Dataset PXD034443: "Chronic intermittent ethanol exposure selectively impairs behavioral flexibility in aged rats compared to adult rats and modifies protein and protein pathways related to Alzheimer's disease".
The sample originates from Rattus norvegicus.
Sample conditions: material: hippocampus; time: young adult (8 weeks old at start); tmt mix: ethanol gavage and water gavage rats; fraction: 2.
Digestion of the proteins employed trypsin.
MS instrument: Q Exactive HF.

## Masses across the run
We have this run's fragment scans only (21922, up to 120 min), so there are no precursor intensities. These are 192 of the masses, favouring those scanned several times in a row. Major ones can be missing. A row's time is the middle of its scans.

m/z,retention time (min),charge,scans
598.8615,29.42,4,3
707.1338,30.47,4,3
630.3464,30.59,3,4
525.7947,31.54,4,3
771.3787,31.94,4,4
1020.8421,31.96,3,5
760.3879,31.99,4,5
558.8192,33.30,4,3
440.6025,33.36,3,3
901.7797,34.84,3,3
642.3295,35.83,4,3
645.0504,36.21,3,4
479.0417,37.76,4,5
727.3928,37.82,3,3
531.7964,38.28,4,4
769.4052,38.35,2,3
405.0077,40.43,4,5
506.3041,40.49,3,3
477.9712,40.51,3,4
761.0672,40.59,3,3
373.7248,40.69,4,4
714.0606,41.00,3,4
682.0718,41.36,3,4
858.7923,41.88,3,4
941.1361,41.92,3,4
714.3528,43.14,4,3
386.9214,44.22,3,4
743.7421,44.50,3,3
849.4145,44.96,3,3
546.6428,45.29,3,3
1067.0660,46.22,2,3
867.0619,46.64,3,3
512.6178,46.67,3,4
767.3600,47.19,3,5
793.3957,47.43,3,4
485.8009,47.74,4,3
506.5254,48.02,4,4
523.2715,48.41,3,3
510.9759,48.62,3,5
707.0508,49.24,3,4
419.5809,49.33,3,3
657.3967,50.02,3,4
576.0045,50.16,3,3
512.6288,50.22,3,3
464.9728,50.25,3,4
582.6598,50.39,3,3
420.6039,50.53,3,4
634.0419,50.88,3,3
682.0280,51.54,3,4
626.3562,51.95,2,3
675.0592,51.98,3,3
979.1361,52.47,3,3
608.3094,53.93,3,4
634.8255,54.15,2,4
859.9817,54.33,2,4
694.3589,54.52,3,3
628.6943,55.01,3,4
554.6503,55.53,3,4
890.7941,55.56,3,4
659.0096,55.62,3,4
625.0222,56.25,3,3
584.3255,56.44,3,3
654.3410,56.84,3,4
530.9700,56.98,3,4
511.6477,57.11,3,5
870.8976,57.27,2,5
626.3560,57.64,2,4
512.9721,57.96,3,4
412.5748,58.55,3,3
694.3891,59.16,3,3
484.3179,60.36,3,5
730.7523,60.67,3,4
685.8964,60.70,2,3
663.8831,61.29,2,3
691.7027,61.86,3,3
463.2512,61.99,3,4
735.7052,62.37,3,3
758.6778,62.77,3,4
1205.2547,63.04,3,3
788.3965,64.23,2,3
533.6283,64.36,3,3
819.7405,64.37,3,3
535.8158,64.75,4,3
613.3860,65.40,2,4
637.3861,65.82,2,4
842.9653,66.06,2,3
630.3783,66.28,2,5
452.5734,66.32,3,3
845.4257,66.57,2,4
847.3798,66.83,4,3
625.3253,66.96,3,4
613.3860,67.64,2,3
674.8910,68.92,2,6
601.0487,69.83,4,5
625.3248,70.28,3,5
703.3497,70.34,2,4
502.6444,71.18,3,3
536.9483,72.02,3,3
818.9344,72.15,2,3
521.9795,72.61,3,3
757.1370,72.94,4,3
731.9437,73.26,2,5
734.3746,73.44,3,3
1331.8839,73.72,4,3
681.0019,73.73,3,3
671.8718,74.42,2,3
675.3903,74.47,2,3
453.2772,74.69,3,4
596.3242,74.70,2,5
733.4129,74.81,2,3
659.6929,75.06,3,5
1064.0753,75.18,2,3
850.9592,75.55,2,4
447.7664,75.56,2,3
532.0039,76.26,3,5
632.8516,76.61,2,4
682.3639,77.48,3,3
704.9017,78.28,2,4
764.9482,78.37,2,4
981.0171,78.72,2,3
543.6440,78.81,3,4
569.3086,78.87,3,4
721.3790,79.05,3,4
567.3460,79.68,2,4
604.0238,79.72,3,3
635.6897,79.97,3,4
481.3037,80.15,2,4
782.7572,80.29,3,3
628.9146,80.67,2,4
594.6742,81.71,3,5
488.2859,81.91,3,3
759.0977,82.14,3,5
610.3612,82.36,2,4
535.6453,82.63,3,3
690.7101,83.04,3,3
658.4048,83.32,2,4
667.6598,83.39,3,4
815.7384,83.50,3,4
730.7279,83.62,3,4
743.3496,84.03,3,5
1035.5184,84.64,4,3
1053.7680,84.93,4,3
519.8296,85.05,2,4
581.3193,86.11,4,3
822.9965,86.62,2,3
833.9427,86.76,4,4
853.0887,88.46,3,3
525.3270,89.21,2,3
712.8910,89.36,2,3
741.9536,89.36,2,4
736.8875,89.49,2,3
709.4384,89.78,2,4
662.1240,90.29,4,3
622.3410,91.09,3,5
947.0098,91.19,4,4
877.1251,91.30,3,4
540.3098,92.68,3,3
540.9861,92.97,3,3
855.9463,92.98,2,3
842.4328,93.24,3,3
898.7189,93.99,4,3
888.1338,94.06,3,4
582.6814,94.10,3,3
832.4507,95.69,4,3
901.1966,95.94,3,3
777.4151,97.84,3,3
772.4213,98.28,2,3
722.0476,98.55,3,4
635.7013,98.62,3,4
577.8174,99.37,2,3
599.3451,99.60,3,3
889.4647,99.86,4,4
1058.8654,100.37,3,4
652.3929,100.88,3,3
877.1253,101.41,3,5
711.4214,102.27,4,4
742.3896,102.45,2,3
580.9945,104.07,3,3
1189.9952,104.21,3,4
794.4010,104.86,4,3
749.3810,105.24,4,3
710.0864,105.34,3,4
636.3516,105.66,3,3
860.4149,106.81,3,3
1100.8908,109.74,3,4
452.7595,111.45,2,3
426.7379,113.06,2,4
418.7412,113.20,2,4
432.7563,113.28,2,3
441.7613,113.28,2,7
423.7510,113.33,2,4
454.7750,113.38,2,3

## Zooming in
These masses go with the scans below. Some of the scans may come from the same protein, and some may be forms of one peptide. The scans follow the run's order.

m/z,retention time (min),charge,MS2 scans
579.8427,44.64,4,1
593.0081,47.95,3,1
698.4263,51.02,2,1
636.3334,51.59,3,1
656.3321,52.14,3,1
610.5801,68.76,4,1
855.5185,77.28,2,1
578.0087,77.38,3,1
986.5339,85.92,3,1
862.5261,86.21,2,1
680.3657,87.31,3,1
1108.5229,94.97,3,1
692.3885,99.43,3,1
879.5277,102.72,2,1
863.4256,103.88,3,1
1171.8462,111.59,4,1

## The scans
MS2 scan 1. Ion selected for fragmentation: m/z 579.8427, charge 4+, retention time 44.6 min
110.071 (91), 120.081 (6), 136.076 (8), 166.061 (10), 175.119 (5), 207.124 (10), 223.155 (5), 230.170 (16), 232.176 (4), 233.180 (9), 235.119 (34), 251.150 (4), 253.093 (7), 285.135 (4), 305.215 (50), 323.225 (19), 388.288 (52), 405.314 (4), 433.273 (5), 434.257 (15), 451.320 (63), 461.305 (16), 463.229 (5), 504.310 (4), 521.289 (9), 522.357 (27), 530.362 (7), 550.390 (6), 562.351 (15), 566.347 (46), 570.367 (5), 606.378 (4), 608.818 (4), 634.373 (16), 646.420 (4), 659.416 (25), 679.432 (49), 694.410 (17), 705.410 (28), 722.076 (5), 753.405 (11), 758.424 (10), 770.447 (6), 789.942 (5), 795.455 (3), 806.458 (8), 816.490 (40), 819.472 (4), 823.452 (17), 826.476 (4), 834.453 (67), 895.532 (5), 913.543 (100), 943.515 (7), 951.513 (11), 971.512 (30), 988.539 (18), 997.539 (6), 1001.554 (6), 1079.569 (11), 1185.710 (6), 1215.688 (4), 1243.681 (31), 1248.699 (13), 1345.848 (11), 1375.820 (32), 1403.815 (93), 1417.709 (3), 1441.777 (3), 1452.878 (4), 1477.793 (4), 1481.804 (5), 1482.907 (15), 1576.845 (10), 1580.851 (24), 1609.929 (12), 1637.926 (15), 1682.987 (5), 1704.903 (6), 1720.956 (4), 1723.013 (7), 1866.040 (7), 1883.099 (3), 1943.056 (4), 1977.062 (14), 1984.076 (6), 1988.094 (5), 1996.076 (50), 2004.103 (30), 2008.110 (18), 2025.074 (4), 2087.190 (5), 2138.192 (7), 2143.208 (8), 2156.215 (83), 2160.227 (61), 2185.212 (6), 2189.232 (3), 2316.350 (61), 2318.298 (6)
Suggested sequence: [+304.2071]-ESIAEHK[+304.2071]PHIDK[+304.2071]
Match probability: 0.99
From: Microtubule-actin cross-linking factor 1 (Macf1, D3ZHV2)
Labelled peaks:
110.071 → Imm-H
207.124 → PH-CO internal
223.155 → HI-CO internal
235.119 → PH internal
251.150 → HI internal
305.215 → intact tag
434.257 → b1
451.320 → y1
463.229 → PHID internal
521.289 → b2
530.362 → K[+304.2071]P internal
566.347 → y2
570.367 → HK[+304.2071] internal
606.378 → a3
634.373 → b3
679.432 → y3
705.410 → b4
770.447 → AEHK[+304.2071] internal
806.458 → a5
816.490 → y4
819.472 → b9 2+
834.453 → b5
895.532 → y5-H2O
913.543 → y5
943.515 → a6
971.512 → b6
1345.848 → y6
1375.820 → a7
1403.815 → b7
1482.907 → y7
1609.929 → a9
1637.926 → b9
1682.987 → y9
1866.040 → b11
1883.099 → y11
2316.350 → p

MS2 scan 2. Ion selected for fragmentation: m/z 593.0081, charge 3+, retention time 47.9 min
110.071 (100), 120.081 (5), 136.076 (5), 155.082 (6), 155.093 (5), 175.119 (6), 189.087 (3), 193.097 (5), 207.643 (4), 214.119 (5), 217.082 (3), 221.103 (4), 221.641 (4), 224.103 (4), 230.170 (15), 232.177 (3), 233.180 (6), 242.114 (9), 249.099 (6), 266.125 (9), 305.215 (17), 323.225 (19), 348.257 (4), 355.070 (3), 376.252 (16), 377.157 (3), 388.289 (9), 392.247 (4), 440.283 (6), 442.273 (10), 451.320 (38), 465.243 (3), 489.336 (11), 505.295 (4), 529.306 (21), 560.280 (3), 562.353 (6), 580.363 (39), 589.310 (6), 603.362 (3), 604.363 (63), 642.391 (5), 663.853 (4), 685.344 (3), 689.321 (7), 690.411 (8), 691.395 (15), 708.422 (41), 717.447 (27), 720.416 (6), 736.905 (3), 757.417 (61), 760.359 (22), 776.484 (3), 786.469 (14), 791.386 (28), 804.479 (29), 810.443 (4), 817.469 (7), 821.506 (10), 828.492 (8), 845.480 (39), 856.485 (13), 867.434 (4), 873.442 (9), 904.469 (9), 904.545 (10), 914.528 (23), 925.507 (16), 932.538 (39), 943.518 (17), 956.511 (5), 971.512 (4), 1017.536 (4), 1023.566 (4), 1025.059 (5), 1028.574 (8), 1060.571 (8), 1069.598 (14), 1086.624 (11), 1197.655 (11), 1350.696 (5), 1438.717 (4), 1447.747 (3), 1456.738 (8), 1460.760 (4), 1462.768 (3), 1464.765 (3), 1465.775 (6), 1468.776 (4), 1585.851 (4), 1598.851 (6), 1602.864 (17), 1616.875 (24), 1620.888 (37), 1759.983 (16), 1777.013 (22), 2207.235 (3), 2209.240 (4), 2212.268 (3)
Suggested sequence: [+304.2071]-ALDLSQHQEK[+304.2071]
Match probability: 0.99
From: Microtubule-actin cross-linking factor 1 (Macf1, D3ZHV2)
Labelled peaks:
110.071 → Imm-H
266.125 → QH internal
305.215 → intact tag
348.257 → a1
376.252 → b1
451.320 → y1
489.336 → b2
562.353 → y2-H2O
580.363 → y2
604.363 → b3
663.853 → b9 2+
690.411 → y3-H2O
691.395 → y3-NH3
708.422 → y3
717.447 → b4
776.484 → a5
786.469 → b5-H2O
804.479 → b5
845.480 → y4
904.545 → a6
914.528 → b6-H2O
932.538 → b6
956.511 → y5-NH3
1060.571 → y6
1069.598 → b7
1197.655 → b8
1777.013 → p

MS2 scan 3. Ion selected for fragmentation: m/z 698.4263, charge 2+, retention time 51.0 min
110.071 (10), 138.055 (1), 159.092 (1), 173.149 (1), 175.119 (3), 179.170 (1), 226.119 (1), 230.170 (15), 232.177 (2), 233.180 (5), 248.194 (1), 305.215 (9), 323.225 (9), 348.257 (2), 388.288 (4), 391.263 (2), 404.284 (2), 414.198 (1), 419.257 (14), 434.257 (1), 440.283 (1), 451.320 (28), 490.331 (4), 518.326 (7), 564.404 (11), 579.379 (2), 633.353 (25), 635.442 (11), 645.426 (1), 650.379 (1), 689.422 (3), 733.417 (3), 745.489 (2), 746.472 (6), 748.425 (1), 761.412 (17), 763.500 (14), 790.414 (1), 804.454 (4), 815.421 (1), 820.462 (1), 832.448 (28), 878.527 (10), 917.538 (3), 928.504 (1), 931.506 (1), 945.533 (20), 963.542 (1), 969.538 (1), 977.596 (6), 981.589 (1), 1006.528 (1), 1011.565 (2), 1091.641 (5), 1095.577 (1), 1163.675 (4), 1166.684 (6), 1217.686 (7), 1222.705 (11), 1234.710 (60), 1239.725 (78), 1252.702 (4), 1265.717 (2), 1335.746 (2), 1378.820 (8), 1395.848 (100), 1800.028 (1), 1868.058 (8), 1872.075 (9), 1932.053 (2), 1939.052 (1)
Suggested sequence: [+304.2071]-NVDQAIK[+304.2071]
Match probability: 0.99
From: Microtubule-actin cross-linking factor 1 (Macf1, D3ZHV2)
Labelled peaks:
305.215 → intact tag
391.263 → a1
414.198 → VDQA internal
419.257 → b1
451.320 → y1
490.331 → a2
518.326 → b2
564.404 → y2
633.353 → b3
635.442 → y3
689.422 → p-H2O 2+
733.417 → a4
745.489 → y4-H2O
746.472 → y4-NH3
761.412 → b4
763.500 → y4
804.454 → a5
815.421 → b5-NH3
832.448 → b5
878.527 → y5
917.538 → a6
928.504 → b6-NH3
945.533 → b6
977.596 → y6
1395.848 → p

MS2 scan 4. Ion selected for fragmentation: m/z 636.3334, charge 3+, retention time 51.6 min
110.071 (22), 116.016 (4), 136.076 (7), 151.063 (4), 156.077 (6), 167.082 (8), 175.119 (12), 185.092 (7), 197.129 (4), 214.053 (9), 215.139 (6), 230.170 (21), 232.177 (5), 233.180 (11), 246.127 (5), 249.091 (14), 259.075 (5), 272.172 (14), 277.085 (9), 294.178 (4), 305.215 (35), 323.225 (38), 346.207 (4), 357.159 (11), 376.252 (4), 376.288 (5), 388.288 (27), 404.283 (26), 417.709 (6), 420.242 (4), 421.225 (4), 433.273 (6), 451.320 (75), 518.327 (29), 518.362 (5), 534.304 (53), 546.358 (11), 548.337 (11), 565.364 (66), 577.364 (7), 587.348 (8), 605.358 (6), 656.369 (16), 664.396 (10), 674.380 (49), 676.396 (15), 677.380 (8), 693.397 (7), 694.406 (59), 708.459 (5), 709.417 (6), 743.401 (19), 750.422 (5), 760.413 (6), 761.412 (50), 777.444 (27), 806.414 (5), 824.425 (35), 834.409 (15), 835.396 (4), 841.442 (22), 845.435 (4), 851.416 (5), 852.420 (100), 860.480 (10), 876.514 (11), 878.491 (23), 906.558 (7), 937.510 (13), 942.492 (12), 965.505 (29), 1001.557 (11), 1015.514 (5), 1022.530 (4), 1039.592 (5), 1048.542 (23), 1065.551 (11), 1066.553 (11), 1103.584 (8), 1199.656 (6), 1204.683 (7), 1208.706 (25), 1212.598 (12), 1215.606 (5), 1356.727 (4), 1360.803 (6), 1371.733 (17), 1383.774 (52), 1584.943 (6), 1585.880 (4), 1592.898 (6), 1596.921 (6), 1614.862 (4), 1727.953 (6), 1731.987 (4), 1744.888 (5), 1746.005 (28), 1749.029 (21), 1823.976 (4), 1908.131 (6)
Suggested sequence: [+304.2071]-VNSSC[+57.0215]LTM[+15.9949]ENK[+304.2071]
Match probability: 0.99
From: Microtubule-actin cross-linking factor 1 (Macf1, D3ZHV2)
Labelled peaks:
197.129 → LT-H2O internal
215.139 → LT internal
249.091 → TM[+15.9949] internal
259.075 → M[+15.9949]E-H2O internal
277.085 → M[+15.9949]E internal
305.215 → intact tag
376.288 → a1
404.283 → b1
421.225 → y4 2+
451.320 → y1
518.327 → b2
548.337 → y2-NH3
565.364 → y2
577.364 → a3
587.348 → b3-H2O
605.358 → b3
674.380 → b4-H2O
676.396 → y3-H2O
677.380 → y3-NH3
694.406 → y3
777.444 → y4-CH4SO
824.425 → a5
834.409 → b5-H2O
835.396 → b5-NH3
841.442 → y4
852.420 → b5
878.491 → y5-CH4SO
937.510 → a6
942.492 → y5
965.505 → b6
1048.542 → b7-H2O
1066.553 → b7
1215.606 → y7

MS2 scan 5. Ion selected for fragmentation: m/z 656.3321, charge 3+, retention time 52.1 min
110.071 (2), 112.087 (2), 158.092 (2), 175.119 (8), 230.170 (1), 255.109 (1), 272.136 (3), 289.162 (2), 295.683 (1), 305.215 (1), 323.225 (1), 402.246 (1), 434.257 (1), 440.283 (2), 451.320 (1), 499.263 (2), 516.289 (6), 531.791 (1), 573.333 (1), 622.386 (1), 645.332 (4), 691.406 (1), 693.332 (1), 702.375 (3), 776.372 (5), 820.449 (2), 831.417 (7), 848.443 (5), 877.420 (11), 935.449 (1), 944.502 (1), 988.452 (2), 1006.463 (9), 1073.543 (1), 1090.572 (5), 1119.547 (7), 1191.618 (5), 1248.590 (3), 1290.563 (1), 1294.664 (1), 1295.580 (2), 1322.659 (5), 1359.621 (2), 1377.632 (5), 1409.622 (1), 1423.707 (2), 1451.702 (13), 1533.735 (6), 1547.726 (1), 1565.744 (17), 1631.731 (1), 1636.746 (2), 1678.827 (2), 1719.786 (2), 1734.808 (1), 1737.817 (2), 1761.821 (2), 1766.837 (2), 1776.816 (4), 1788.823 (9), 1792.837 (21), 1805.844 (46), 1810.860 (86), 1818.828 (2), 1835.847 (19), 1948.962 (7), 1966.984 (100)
Suggested sequence: [+304.2071]-EREEIETMENLNR
Match probability: 0.99
From: Adenylate cyclase type 2 (Adcy2, P26769)
Labelled peaks:
112.087 → Imm-R-NH3
158.092 → y1-NH3
175.119 → y1
272.136 → y2-NH3
289.162 → y2
295.683 → b2 2+
305.215 → intact tag
402.246 → y3
434.257 → b1
499.263 → y4-NH3
516.289 → y4
573.333 → b2-NH3
645.332 → y5
691.406 → a3
702.375 → b3-NH3
776.372 → y6
820.449 → a4
831.417 → b4-NH3
848.443 → b4
877.420 → y7
944.502 → b5-NH3
988.452 → y8-H2O
1006.463 → y8
1073.543 → b6-NH3
1090.572 → b6
1119.547 → y9
1191.618 → b7
1248.590 → y10
1294.664 → a8
1322.659 → b8
1359.621 → y11-H2O
1377.632 → y11
1423.707 → a9
1451.702 → b9
1533.735 → y12
1547.726 → b10-H2O
1565.744 → b10
1678.827 → b11
1966.984 → p

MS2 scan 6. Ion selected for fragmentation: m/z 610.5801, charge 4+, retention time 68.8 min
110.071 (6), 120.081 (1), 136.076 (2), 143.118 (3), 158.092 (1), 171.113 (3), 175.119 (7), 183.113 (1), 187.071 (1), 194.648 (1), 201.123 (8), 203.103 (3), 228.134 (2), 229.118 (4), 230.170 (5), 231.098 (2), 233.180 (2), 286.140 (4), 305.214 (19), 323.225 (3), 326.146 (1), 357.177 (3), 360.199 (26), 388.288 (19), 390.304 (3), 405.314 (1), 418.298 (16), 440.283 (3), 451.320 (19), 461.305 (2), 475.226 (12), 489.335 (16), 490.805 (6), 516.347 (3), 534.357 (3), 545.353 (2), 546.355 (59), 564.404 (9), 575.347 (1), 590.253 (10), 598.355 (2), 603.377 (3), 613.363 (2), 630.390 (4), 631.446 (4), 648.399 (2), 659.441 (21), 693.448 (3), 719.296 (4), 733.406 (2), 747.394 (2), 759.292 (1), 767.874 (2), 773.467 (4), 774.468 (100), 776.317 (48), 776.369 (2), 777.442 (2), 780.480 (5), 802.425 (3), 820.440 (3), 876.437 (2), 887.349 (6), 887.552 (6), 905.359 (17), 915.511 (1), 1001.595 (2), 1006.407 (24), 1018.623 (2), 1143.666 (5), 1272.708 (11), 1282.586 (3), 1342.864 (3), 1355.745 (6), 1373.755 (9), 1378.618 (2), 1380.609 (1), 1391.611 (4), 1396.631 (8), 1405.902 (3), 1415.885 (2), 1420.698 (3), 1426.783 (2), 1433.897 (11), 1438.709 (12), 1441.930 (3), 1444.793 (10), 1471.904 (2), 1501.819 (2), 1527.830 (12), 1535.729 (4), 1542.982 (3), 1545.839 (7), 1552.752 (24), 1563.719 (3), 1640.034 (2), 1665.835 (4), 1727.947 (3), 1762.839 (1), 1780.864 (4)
Suggested sequence: [+304.2071]-LAGLDINK[+304.2071]TEGEDDGQR
Match probability: 0.99
From: cAMP-dependent protein kinase inhibitor alpha (Pkia, P63249)
Labelled peaks:
143.118 → GL-CO internal
158.092 → y1-NH3
171.113 → GL internal
175.119 → y1
187.071 → EG internal
201.123 → LD-CO internal
203.103 → TE-CO internal
228.134 → IN internal
229.118 → LD internal
231.098 → TE internal
286.140 → GLD internal
305.214 → intact tag
357.177 → AGLD internal
360.199 → y3
390.304 → a1
418.298 → b1
475.226 → y4
489.335 → b2
516.347 → K[+304.2071]T-H2O internal
534.357 → K[+304.2071]T internal
546.355 → b3
590.253 → y5
630.390 → NK[+304.2071]T-H2O internal
631.446 → a4
648.399 → NK[+304.2071]T internal
659.441 → b4
719.296 → y6
759.292 → y7-NH3
767.874 → y11-H2O 2+
774.468 → b5
776.317 → y7
777.442 → NK[+304.2071]TE internal
887.349 → y8-H2O
887.552 → b6
905.359 → y8
1001.595 → b7
1006.407 → y9
1405.902 → a8
1415.885 → b8-H2O
1420.698 → y10-H2O
1433.897 → b8
1438.709 → y10
1535.729 → y11-NH3
1552.752 → y11
1665.835 → y12
1762.839 → y13-H2O
1780.864 → y13
Likely co-fragmented peptide: [+304.2071]-QK[+304.2071]DYETATLSEIK[+304.2071]/4 at m/z 610.35, with y1 451.320, y2 564.404, y3 693.448, y4 780.480, b4 1143.666, b5 1272.708, b6 1373.755, b7 1444.793, b8 1545.839

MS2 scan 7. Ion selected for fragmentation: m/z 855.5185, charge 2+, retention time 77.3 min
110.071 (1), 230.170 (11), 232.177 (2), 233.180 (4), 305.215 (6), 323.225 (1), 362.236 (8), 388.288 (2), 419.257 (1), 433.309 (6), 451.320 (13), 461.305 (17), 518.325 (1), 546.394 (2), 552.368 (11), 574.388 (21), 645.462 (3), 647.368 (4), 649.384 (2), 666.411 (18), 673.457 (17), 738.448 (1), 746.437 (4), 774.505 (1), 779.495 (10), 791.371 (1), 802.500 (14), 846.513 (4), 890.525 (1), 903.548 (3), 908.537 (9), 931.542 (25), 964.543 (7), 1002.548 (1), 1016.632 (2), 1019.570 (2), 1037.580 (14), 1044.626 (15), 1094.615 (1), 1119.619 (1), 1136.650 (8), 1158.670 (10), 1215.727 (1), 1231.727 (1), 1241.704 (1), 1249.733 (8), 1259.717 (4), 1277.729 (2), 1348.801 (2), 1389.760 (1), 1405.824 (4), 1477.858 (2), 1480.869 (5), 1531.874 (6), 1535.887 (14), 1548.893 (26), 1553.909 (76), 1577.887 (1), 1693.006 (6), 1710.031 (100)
Suggested sequence: [+304.2071]-GVLVEEINTK[+304.2071]
Match probability: 0.99
From: Microtubule-actin cross-linking factor 1 (Macf1, D3ZHV2)
Labelled peaks:
305.215 → intact tag
362.236 → b1
433.309 → a2
451.320 → y1
461.305 → b2
546.394 → a3
552.368 → y2
574.388 → b3
645.462 → a4
649.384 → y3-NH3
666.411 → y3
673.457 → b4
774.505 → a5
779.495 → y4
802.500 → b5
846.513 → p-H2O 2+
890.525 → y5-H2O
903.548 → a6
908.537 → y5
931.542 → b6
1016.632 → a7
1019.570 → y6-H2O
1037.580 → y6
1044.626 → b7
1119.619 → y7-NH3
1136.650 → y7
1158.670 → b8
1231.727 → y8-H2O
1241.704 → b9-H2O
1249.733 → y8
1259.717 → b9
1348.801 → y9
1710.031 → p
Likely co-fragmented peptide: [+304.2071]-NVEVPEWTK[+304.2071]/2 at m/z 855.49, with b2 518.325, b3 647.368, y3 738.448, b4 746.437, y5 964.543

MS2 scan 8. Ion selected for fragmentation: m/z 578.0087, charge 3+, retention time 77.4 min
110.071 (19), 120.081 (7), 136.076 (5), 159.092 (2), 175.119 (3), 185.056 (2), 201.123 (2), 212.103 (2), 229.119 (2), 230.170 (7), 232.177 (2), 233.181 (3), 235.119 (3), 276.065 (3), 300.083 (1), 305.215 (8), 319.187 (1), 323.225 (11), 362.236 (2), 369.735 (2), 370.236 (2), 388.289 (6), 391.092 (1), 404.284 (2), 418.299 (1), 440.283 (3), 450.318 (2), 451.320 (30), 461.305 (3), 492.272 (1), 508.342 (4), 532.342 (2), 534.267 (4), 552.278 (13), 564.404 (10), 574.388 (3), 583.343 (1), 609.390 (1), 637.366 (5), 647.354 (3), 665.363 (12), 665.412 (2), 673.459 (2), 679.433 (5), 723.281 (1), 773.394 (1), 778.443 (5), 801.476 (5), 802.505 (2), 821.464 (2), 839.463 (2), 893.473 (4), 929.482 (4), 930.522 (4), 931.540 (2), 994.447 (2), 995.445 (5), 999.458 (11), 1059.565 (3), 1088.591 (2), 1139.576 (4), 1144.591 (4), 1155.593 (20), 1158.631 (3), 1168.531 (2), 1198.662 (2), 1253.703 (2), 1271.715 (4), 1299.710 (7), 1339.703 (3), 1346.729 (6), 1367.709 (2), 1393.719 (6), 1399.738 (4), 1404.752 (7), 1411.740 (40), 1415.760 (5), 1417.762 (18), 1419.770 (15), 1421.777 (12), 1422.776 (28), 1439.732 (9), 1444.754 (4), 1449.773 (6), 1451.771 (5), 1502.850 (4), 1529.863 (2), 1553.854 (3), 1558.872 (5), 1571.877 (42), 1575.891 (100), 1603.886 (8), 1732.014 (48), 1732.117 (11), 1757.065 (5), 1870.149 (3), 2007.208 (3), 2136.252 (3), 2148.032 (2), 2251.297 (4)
Suggested sequence: unknown

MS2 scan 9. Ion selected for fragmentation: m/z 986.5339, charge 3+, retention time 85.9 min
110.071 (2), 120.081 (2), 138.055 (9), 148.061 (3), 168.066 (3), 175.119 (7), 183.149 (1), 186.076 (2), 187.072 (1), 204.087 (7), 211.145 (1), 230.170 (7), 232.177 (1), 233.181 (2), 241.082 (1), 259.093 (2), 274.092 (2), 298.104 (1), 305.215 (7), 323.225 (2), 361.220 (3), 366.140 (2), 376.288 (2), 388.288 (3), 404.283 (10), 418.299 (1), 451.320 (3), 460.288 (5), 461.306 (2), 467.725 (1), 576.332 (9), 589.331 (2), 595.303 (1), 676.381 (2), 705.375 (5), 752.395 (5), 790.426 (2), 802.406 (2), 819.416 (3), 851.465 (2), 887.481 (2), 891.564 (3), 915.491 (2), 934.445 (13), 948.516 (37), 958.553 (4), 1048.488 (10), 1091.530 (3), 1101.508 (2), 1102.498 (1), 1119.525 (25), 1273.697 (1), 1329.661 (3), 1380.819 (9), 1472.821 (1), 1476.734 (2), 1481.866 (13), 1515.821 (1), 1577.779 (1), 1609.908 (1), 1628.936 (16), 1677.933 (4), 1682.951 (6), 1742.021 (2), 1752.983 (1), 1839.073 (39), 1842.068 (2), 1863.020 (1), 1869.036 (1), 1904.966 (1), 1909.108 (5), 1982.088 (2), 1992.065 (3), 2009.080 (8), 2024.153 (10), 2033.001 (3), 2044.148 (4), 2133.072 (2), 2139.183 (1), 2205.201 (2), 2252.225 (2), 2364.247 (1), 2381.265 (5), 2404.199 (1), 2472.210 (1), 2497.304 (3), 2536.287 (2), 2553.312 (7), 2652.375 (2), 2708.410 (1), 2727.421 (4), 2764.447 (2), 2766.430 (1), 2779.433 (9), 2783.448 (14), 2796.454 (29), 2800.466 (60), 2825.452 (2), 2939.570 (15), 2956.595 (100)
Suggested sequence: [+304.2071]-VGDENDNAPLFTK[+304.2071]PVYEVSVR
Match probability: 0.99
From: Protocadherin-8 (Pcdh8, D3ZE55)
Labelled peaks:
120.081 → Imm-F
175.119 → y1
183.149 → PL-CO internal
211.145 → PL internal
305.215 → intact tag
361.220 → y3
376.288 → a1
404.283 → b1
460.288 → y4
461.306 → b2
576.332 → b3
589.331 → y5
705.375 → b4
752.395 → y6
819.416 → b5
851.465 → y7
891.564 → PLFTK[+304.2071] internal
934.445 → b6
948.516 → y8
1048.488 → b7
1091.530 → a8
1101.508 → b8-H2O
1102.498 → b8-NH3
1119.525 → b8
1329.661 → b10
1380.819 → y9
1476.734 → b11
1481.866 → y10
1577.779 → b12
1628.936 → y11
1742.021 → y12
1839.073 → y13
1992.065 → b13-H2O
2024.153 → y15
2139.183 → y16
2364.247 → y18-H2O
2497.304 → y19
2536.287 → y20-H2O
2766.430 → b20-NH3

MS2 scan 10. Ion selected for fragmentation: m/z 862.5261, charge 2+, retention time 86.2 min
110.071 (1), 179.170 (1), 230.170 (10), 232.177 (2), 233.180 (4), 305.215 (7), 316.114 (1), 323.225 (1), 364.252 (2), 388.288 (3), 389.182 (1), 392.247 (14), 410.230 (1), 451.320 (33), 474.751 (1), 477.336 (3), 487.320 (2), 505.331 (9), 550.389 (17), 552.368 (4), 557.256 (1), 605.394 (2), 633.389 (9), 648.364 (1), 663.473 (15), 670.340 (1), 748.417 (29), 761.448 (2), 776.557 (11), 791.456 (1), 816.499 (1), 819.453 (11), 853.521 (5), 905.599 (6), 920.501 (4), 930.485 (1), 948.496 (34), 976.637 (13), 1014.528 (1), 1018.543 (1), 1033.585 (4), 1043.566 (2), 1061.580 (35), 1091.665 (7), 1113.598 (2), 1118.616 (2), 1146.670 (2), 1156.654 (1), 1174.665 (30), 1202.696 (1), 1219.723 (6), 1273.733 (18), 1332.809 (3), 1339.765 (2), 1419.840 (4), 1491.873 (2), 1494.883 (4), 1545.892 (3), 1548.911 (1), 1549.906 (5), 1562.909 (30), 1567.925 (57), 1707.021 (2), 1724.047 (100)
Suggested sequence: [+304.2071]-SIQDAELLVK[+304.2071]
Match probability: 0.99
From: Microtubule-actin cross-linking factor 1 (Macf1, D3ZHV2)
Labelled peaks:
305.215 → intact tag
316.114 → DAE internal
364.252 → a1
392.247 → b1
451.320 → y1
477.336 → a2
487.320 → b2-H2O
505.331 → b2
550.389 → y2
605.394 → a3
633.389 → b3
663.473 → y3
748.417 → b4
776.557 → y4
791.456 → a5
819.453 → b5
853.521 → p-H2O 2+
905.599 → y5
920.501 → a6
930.485 → b6-H2O
948.496 → b6
976.637 → y6
1033.585 → a7
1043.566 → b7-H2O
1061.580 → b7
1091.665 → y7
1146.670 → a8
1156.654 → b8-H2O
1174.665 → b8
1202.696 → y8-NH3
1219.723 → y8
1273.733 → b9
1332.809 → y9
1724.047 → p

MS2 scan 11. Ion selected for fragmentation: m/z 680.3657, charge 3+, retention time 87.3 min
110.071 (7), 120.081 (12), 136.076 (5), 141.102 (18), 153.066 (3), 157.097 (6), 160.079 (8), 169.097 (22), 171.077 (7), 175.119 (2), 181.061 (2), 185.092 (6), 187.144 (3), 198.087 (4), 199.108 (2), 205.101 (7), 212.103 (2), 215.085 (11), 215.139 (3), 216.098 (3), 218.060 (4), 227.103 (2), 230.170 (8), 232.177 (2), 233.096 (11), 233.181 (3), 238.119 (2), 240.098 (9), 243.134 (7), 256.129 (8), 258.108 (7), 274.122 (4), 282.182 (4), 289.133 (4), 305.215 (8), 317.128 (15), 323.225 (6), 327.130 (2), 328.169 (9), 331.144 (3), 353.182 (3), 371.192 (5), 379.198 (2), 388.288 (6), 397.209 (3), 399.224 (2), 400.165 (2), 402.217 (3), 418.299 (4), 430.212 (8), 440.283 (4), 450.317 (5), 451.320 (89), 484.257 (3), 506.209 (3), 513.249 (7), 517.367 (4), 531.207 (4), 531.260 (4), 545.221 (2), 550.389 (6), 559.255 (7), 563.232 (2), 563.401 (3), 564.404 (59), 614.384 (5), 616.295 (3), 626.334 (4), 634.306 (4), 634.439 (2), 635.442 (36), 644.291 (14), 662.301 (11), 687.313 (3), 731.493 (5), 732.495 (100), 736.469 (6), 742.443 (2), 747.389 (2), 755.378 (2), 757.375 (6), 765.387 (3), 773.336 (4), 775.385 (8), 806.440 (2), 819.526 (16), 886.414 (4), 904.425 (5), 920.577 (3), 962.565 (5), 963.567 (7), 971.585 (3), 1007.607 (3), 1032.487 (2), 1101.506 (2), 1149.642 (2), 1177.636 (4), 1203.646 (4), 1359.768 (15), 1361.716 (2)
Suggested sequence: MTIC[+57.0215]GVLEQSTSPALK[+304.2071]
Match probability: 0.99
From: Exopolyphosphatase PRUNE1 (Prune1, Q6AYG3)
Labelled peaks:
141.102 → PA-CO internal
157.097 → GV internal
169.097 → PA internal
185.092 → SP internal
187.144 → TI-CO internal
198.087 → QS-H2O internal
205.101 → a2
215.085 → b2-H2O
215.139 → TI internal
216.098 → QS internal
218.060 → C[+57.0215]G internal
233.096 → b2
238.119 → SPA-H2O internal
240.098 → EQ-H2O internal
243.134 → LE internal
256.129 → SPA internal
258.108 → EQ internal
274.122 → IC[+57.0215] internal
282.182 → PAL internal
305.215 → intact tag
317.128 → C[+57.0215]GV internal
328.169 → b3-H2O
331.144 → IC[+57.0215]G internal
353.182 → LEQ-H2O internal
371.192 → LEQ internal
399.224 → GVLE internal
430.212 → IC[+57.0215]GV internal
451.320 → y1
506.209 → b4
545.221 → b5-H2O
563.232 → b5
564.404 → y2
634.306 → a6
635.442 → y3
644.291 → b6-H2O
662.301 → b6
732.495 → y4
747.389 → a7
757.375 → b7-H2O
775.385 → b7
819.526 → y5
886.414 → b8-H2O
904.425 → b8
920.577 → y6
1007.607 → y7
1032.487 → b9
1101.506 → b10-H2O

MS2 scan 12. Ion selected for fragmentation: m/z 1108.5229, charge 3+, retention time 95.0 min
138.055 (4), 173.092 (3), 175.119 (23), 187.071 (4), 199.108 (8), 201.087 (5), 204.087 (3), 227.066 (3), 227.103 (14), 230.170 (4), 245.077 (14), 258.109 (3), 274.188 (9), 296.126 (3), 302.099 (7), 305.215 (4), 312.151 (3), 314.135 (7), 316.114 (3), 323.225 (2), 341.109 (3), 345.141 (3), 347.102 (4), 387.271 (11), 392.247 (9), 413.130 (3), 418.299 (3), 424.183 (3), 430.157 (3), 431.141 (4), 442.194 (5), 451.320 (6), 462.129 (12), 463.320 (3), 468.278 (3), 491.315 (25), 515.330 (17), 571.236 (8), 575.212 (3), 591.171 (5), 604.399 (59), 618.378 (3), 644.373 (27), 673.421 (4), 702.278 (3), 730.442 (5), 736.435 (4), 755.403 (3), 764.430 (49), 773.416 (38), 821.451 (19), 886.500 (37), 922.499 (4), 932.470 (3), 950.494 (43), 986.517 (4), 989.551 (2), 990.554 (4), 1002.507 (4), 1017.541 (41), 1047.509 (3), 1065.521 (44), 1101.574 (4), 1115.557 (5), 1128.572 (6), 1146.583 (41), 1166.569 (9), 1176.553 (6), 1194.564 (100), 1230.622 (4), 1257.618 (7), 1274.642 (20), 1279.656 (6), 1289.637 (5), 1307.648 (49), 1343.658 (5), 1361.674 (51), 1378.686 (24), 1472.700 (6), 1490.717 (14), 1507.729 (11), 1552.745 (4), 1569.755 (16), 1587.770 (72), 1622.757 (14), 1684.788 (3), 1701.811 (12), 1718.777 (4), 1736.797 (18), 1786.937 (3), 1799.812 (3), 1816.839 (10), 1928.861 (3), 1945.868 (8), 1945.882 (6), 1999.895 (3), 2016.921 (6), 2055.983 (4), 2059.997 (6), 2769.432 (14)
Suggested sequence: [+304.2071]-SVLC[+57.0215]GEDEIAEDNPESQEMLEEQLVR
Match probability: 0.99
From: Exportin-5 (Xpo5, A0A8I6AKL8)
Labelled peaks:
173.092 → AE-CO internal
175.119 → y1
187.071 → GE internal
199.108 → PE-CO internal
201.087 → AE internal
227.066 → ED-H2O internal
227.103 → PE internal
245.077 → ED internal
258.109 → QE internal
274.188 → y2
296.126 → PES-H2O internal
302.099 → GED internal
305.215 → intact tag
314.135 → PES internal
316.114 → AED internal
345.141 → ESQ internal
347.102 → C[+57.0215]GE internal
387.271 → y3
392.247 → b1
430.157 → AEDN internal
431.141 → GEDE internal
442.194 → PESQ internal
462.129 → C[+57.0215]GED internal
463.320 → a2
491.315 → b2
515.330 → y4
571.236 → PESQE internal
604.399 → b3
644.373 → y5
702.278 → PESQEM internal
736.435 → a4
755.403 → y6-H2O
764.430 → b4
773.416 → y6
821.451 → b5
886.500 → y7
922.499 → a6
950.494 → b6
1017.541 → y8
1047.509 → b7-H2O
1065.521 → b7
1128.572 → y9-H2O
1146.583 → y9
1166.569 → a8
1176.553 → b8-H2O
1194.564 → b8
1257.618 → y10-NH3
1274.642 → y10
1279.656 → a9
1289.637 → b9-H2O
1307.648 → b9
1343.658 → y11-H2O
1361.674 → y11
1378.686 → b10
1472.700 → y12-H2O
1490.717 → y12
1507.729 → b11
1569.755 → y13-H2O
1587.770 → y13
1622.757 → b12
1684.788 → y14-NH3
1701.811 → y14
1718.777 → b13-H2O
1736.797 → b13
1799.812 → y15-NH3
1816.839 → y15
1928.861 → y16-NH3
1945.868 → b15-NH3
1945.882 → y16
1999.895 → y17-NH3
2016.921 → y17

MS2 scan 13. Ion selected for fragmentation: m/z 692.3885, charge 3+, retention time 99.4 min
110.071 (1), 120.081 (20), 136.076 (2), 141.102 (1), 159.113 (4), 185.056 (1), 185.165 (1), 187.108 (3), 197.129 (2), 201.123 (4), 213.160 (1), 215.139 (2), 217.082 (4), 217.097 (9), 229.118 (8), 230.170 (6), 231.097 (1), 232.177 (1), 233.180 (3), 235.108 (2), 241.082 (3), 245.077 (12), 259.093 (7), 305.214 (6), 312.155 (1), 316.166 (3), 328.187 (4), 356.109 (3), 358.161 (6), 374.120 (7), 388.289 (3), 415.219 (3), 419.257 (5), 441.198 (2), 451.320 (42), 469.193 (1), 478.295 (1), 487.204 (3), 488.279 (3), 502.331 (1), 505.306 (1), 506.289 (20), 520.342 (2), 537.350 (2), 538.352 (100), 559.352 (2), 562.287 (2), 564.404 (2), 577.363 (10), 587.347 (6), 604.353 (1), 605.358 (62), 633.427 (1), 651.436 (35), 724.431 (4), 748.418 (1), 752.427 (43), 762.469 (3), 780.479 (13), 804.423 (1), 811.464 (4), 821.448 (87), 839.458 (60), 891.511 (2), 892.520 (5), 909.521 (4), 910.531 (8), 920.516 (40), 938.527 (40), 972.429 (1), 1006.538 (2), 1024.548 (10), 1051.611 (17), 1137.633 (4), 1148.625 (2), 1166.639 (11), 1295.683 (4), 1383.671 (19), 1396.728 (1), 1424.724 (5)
Suggested sequence: [+304.2071]-NSVFSVLDEEISK[+304.2071]
Match probability: 0.99
From: Microtubule-actin cross-linking factor 1 (Macf1, D3ZHV2)
Labelled peaks:
120.081 → Imm-F
159.113 → SV-CO internal
185.165 → VL-CO internal
187.108 → SV internal
201.123 → IS internal
213.160 → VL internal
217.082 → DE-CO internal
217.097 → FS-H2O internal
229.118 → LD internal
231.097 → EE-CO internal
235.108 → FS internal
241.082 → EE-H2O internal
245.077 → DE internal
259.093 → EE internal
305.214 → intact tag
328.187 → VLD internal
356.109 → DEE-H2O internal
358.161 → LDE internal
374.120 → DEE internal
415.219 → SVLD internal
419.257 → b1
451.320 → y1
478.295 → a2
487.204 → LDEE internal
488.279 → b2-H2O
506.289 → b2
520.342 → y2-H2O
538.352 → y2
577.363 → a3
587.347 → b3-H2O
605.358 → b3
633.427 → y3-H2O
651.436 → y3
724.431 → a4
752.427 → b4
762.469 → y4-H2O
780.479 → y4
811.464 → a5
821.448 → b5-H2O
839.458 → b5
891.511 → y5-H2O
909.521 → y5
910.531 → a6
920.516 → b6-H2O
938.527 → b6
1006.538 → y6-H2O
1024.548 → y6
1051.611 → b7
1137.633 → y7
1148.625 → b8-H2O
1166.639 → b8
1295.683 → b9
1396.728 → a10
1424.724 → b10

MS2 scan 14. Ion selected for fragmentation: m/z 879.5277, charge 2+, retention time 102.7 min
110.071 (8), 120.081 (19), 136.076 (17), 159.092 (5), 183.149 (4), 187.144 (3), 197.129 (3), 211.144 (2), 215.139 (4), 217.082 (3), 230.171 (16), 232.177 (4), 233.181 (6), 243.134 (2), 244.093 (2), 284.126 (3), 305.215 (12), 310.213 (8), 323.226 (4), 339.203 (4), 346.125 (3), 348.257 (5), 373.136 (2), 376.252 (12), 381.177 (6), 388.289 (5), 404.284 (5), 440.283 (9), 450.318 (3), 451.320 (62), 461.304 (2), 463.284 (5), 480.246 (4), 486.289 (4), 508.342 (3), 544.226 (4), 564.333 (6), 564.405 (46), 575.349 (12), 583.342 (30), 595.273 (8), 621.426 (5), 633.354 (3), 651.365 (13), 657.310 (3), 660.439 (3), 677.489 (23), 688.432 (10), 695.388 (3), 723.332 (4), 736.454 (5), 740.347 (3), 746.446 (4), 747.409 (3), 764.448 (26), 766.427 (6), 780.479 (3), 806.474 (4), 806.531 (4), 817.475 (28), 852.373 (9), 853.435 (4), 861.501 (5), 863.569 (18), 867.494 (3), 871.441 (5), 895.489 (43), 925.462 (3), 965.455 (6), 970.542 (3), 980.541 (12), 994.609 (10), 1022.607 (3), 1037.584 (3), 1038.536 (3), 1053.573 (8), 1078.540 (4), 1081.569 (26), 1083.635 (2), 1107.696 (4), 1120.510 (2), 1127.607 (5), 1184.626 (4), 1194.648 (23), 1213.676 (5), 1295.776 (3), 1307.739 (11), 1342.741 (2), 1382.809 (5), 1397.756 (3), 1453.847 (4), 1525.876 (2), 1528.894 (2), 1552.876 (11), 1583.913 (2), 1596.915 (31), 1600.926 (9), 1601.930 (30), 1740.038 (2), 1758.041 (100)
Suggested sequence: [+304.2071]-ASTSLMWLLK[+304.2071]
Match probability: 0.99
From: Adenylate cyclase type 2 (Adcy2, P26769)
Labelled peaks:
159.092 → Imm-W
305.215 → intact tag
348.257 → a1
376.252 → b1
451.320 → y1
463.284 → b2
564.333 → b3
564.405 → y2
633.354 → b4-H2O
651.365 → b4
677.489 → y3
736.454 → a5
764.448 → b5
863.569 → y4
867.494 → a6
895.489 → b6
994.609 → y5
1053.573 → a7
1081.569 → b7
1107.696 → y6
1194.648 → b8
1295.776 → y8
1307.739 → b9
1382.809 → y9
1758.041 → p

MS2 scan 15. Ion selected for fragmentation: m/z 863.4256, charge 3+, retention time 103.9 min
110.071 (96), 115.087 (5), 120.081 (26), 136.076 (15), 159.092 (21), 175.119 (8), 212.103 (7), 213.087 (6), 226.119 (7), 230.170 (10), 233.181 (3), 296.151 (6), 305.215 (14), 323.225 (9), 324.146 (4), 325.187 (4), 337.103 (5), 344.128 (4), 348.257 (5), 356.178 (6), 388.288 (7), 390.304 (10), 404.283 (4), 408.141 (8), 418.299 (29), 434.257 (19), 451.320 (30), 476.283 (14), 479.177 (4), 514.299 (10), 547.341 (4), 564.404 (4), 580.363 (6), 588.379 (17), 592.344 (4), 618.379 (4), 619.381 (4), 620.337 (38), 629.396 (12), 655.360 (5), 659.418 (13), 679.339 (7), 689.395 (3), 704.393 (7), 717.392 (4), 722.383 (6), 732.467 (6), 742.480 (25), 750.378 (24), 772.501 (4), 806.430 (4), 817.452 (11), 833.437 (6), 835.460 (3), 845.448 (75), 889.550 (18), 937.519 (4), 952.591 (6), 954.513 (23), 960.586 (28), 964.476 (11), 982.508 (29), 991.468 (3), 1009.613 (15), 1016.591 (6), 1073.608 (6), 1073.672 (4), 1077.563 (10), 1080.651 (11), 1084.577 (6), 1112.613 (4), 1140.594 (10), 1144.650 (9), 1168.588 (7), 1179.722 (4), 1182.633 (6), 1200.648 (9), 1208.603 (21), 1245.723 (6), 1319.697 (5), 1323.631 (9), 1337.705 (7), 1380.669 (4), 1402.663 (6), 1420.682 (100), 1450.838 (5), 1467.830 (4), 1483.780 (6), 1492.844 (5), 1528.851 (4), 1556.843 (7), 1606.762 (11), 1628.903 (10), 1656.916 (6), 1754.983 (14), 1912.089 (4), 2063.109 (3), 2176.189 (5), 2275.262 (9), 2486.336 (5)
Suggested sequence: [+304.2071]-EWPQHWPDMLMELDTLSR
Match probability: 0.99
From: Exportin-5 (Xpo5, A0A8I6AKL8)
Labelled peaks:
110.071 → Imm-H
159.092 → Imm-W
175.119 → y1
213.087 → PD internal
226.119 → PQ internal
296.151 → HW-CO internal
305.215 → intact tag
324.146 → HW internal
344.128 → PDM internal
434.257 → b1
476.283 → y4
592.344 → a2
620.337 → b2
689.395 → a3
704.393 → y6
717.392 → b3
817.452 → a4
833.437 → y7
845.448 → b4
954.513 → a5
964.476 → y8
982.508 → b5
1077.563 → y9
1140.594 → a6
1168.588 → b6
1208.603 → y10
1323.631 → y11
1380.669 → b8
1402.663 → y12-H2O
1420.682 → y12
1606.762 → y13

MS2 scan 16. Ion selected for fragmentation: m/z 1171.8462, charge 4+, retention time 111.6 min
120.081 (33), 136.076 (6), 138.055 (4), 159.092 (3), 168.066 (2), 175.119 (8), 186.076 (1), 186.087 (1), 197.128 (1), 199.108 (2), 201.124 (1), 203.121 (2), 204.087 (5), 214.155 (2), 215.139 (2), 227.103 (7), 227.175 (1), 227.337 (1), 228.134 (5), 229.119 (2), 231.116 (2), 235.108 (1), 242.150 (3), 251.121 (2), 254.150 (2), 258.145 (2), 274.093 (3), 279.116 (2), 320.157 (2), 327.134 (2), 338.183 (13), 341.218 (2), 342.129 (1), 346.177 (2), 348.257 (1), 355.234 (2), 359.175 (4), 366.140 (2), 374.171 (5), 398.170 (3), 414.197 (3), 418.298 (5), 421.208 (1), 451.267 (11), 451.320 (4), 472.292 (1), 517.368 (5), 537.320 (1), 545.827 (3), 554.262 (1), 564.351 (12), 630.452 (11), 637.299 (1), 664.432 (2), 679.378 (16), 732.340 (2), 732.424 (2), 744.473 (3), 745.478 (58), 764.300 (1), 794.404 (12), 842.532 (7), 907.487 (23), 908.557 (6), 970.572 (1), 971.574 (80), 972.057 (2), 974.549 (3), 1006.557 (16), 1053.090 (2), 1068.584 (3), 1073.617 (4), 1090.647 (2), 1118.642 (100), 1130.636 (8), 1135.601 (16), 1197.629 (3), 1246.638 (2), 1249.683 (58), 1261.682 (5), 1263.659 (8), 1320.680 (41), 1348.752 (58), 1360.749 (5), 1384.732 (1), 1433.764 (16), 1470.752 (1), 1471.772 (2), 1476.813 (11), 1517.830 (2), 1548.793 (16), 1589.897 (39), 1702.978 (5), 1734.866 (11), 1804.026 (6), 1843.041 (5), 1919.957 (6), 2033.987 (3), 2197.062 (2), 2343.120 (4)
Suggested sequence: [+304.2071]-IVLDPEFMVQLLTGVYYAMYNGQWDLGQEVLDDIIYR
Match probability: 0.99
From: Hyccin PI4KA lipid kinase complex subunit 2 (Hycc2, A0ABK0LQQ4)
Labelled peaks:
120.081 → Imm-F
136.076 → Imm-Y
159.092 → Imm-W
175.119 → y1
186.087 → GQ internal
197.128 → LT-H2O internal
199.108 → PE-CO internal
201.124 → LD-CO internal
203.121 → MV-CO internal
214.155 → QL-CO internal
215.139 → LT internal
227.103 → PE internal
227.175 → LL internal
228.134 → VQ internal
229.119 → LD internal
231.116 → MV internal
235.108 → YA internal
242.150 → QL internal
251.121 → FM-CO internal
258.145 → TGV internal
279.116 → FM internal
327.134 → YY internal
338.183 → y2
341.218 → VQL internal
342.129 → DPE internal
355.234 → QLL internal
359.175 → MVQ internal
374.171 → PEF internal
398.170 → YYA internal
414.197 → DLGQ internal
418.298 → b1
421.208 → TGVY internal
451.267 → y3
517.368 → b2
564.351 → y4
630.452 → b3
679.378 → y5
732.340 → PEFMVQ internal
745.478 → b4
794.404 → y6
842.532 → b5
907.487 → y7
971.574 → b6
1006.557 → y8
1090.647 → a7
1118.642 → b7
1135.601 → y9
1246.638 → y10-NH3
1249.683 → b8
1263.659 → y10
1320.680 → y11
1348.752 → b9
1433.764 → y12
1476.813 → b10
1548.793 → y13
1589.897 → b11
1702.978 → b12
1734.866 → y14
1804.026 → b13
1843.041 → b14-H2O
1919.957 → y16
2033.987 → y17
2197.062 → y18

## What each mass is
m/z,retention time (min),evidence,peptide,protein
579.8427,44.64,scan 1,[+304.2071]-ESIAEHK[+304.2071]PHIDK[+304.2071],Macf1
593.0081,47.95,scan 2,[+304.2071]-ALDLSQHQEK[+304.2071],Macf1
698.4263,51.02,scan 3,[+304.2071]-NVDQAIK[+304.2071],Macf1
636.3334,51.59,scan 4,[+304.2071]-VNSSC[+57.0215]LTM[+15.9949]ENK[+304.2071],Macf1
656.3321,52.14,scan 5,[+304.2071]-EREEIETMENLNR,Adcy2
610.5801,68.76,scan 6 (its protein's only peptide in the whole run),[+304.2071]-LAGLDINK[+304.2071]TEGEDDGQR,Pkia (rests on one peptide)
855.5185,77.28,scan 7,[+304.2071]-GVLVEEINTK[+304.2071],Macf1
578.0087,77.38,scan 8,not assigned,-
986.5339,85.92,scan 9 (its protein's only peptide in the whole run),[+304.2071]-VGDENDNAPLFTK[+304.2071]PVYEVSVR,Pcdh8 (rests on one peptide)
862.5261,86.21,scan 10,[+304.2071]-SIQDAELLVK[+304.2071],Macf1
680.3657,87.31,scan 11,MTIC[+57.0215]GVLEQSTSPALK[+304.2071],Prune1
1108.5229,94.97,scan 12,[+304.2071]-SVLC[+57.0215]GEDEIAEDNPESQEMLEEQLVR,Xpo5
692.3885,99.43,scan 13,[+304.2071]-NSVFSVLDEEISK[+304.2071],Macf1
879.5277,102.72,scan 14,[+304.2071]-ASTSLMWLLK[+304.2071],Adcy2
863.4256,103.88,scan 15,[+304.2071]-EWPQHWPDMLMELDTLSR,Xpo5
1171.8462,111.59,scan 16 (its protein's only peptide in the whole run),[+304.2071]-IVLDPEFMVQLLTGVYYAMYNGQWDLGQEVLDDIIYR,Hycc2 (rests on one peptide)

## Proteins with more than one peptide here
- Scans 1, 2, 3, 4, 7, 10 and 13: 7 peptides of Microtubule-actin cross-linking factor 1 (Macf1, D3ZHV2). These scans cover residues 1165-1174, 1211-1223, 2224-2233, 2313-2322, 3045-3055, 3551-3557 and 3870-3881 of its 5430 residues.
- Scans 5 and 14: 2 peptides of Adenylate cyclase type 2 (Adcy2, P26769). These scans cover residues 657-666 and 840-852 of its 1090 residues.
- Scans 12 and 15: 2 peptides of Exportin-5 (Xpo5, A0A8I6AKL8). These scans cover residues 127-144 and 955-980 of its 1221 residues.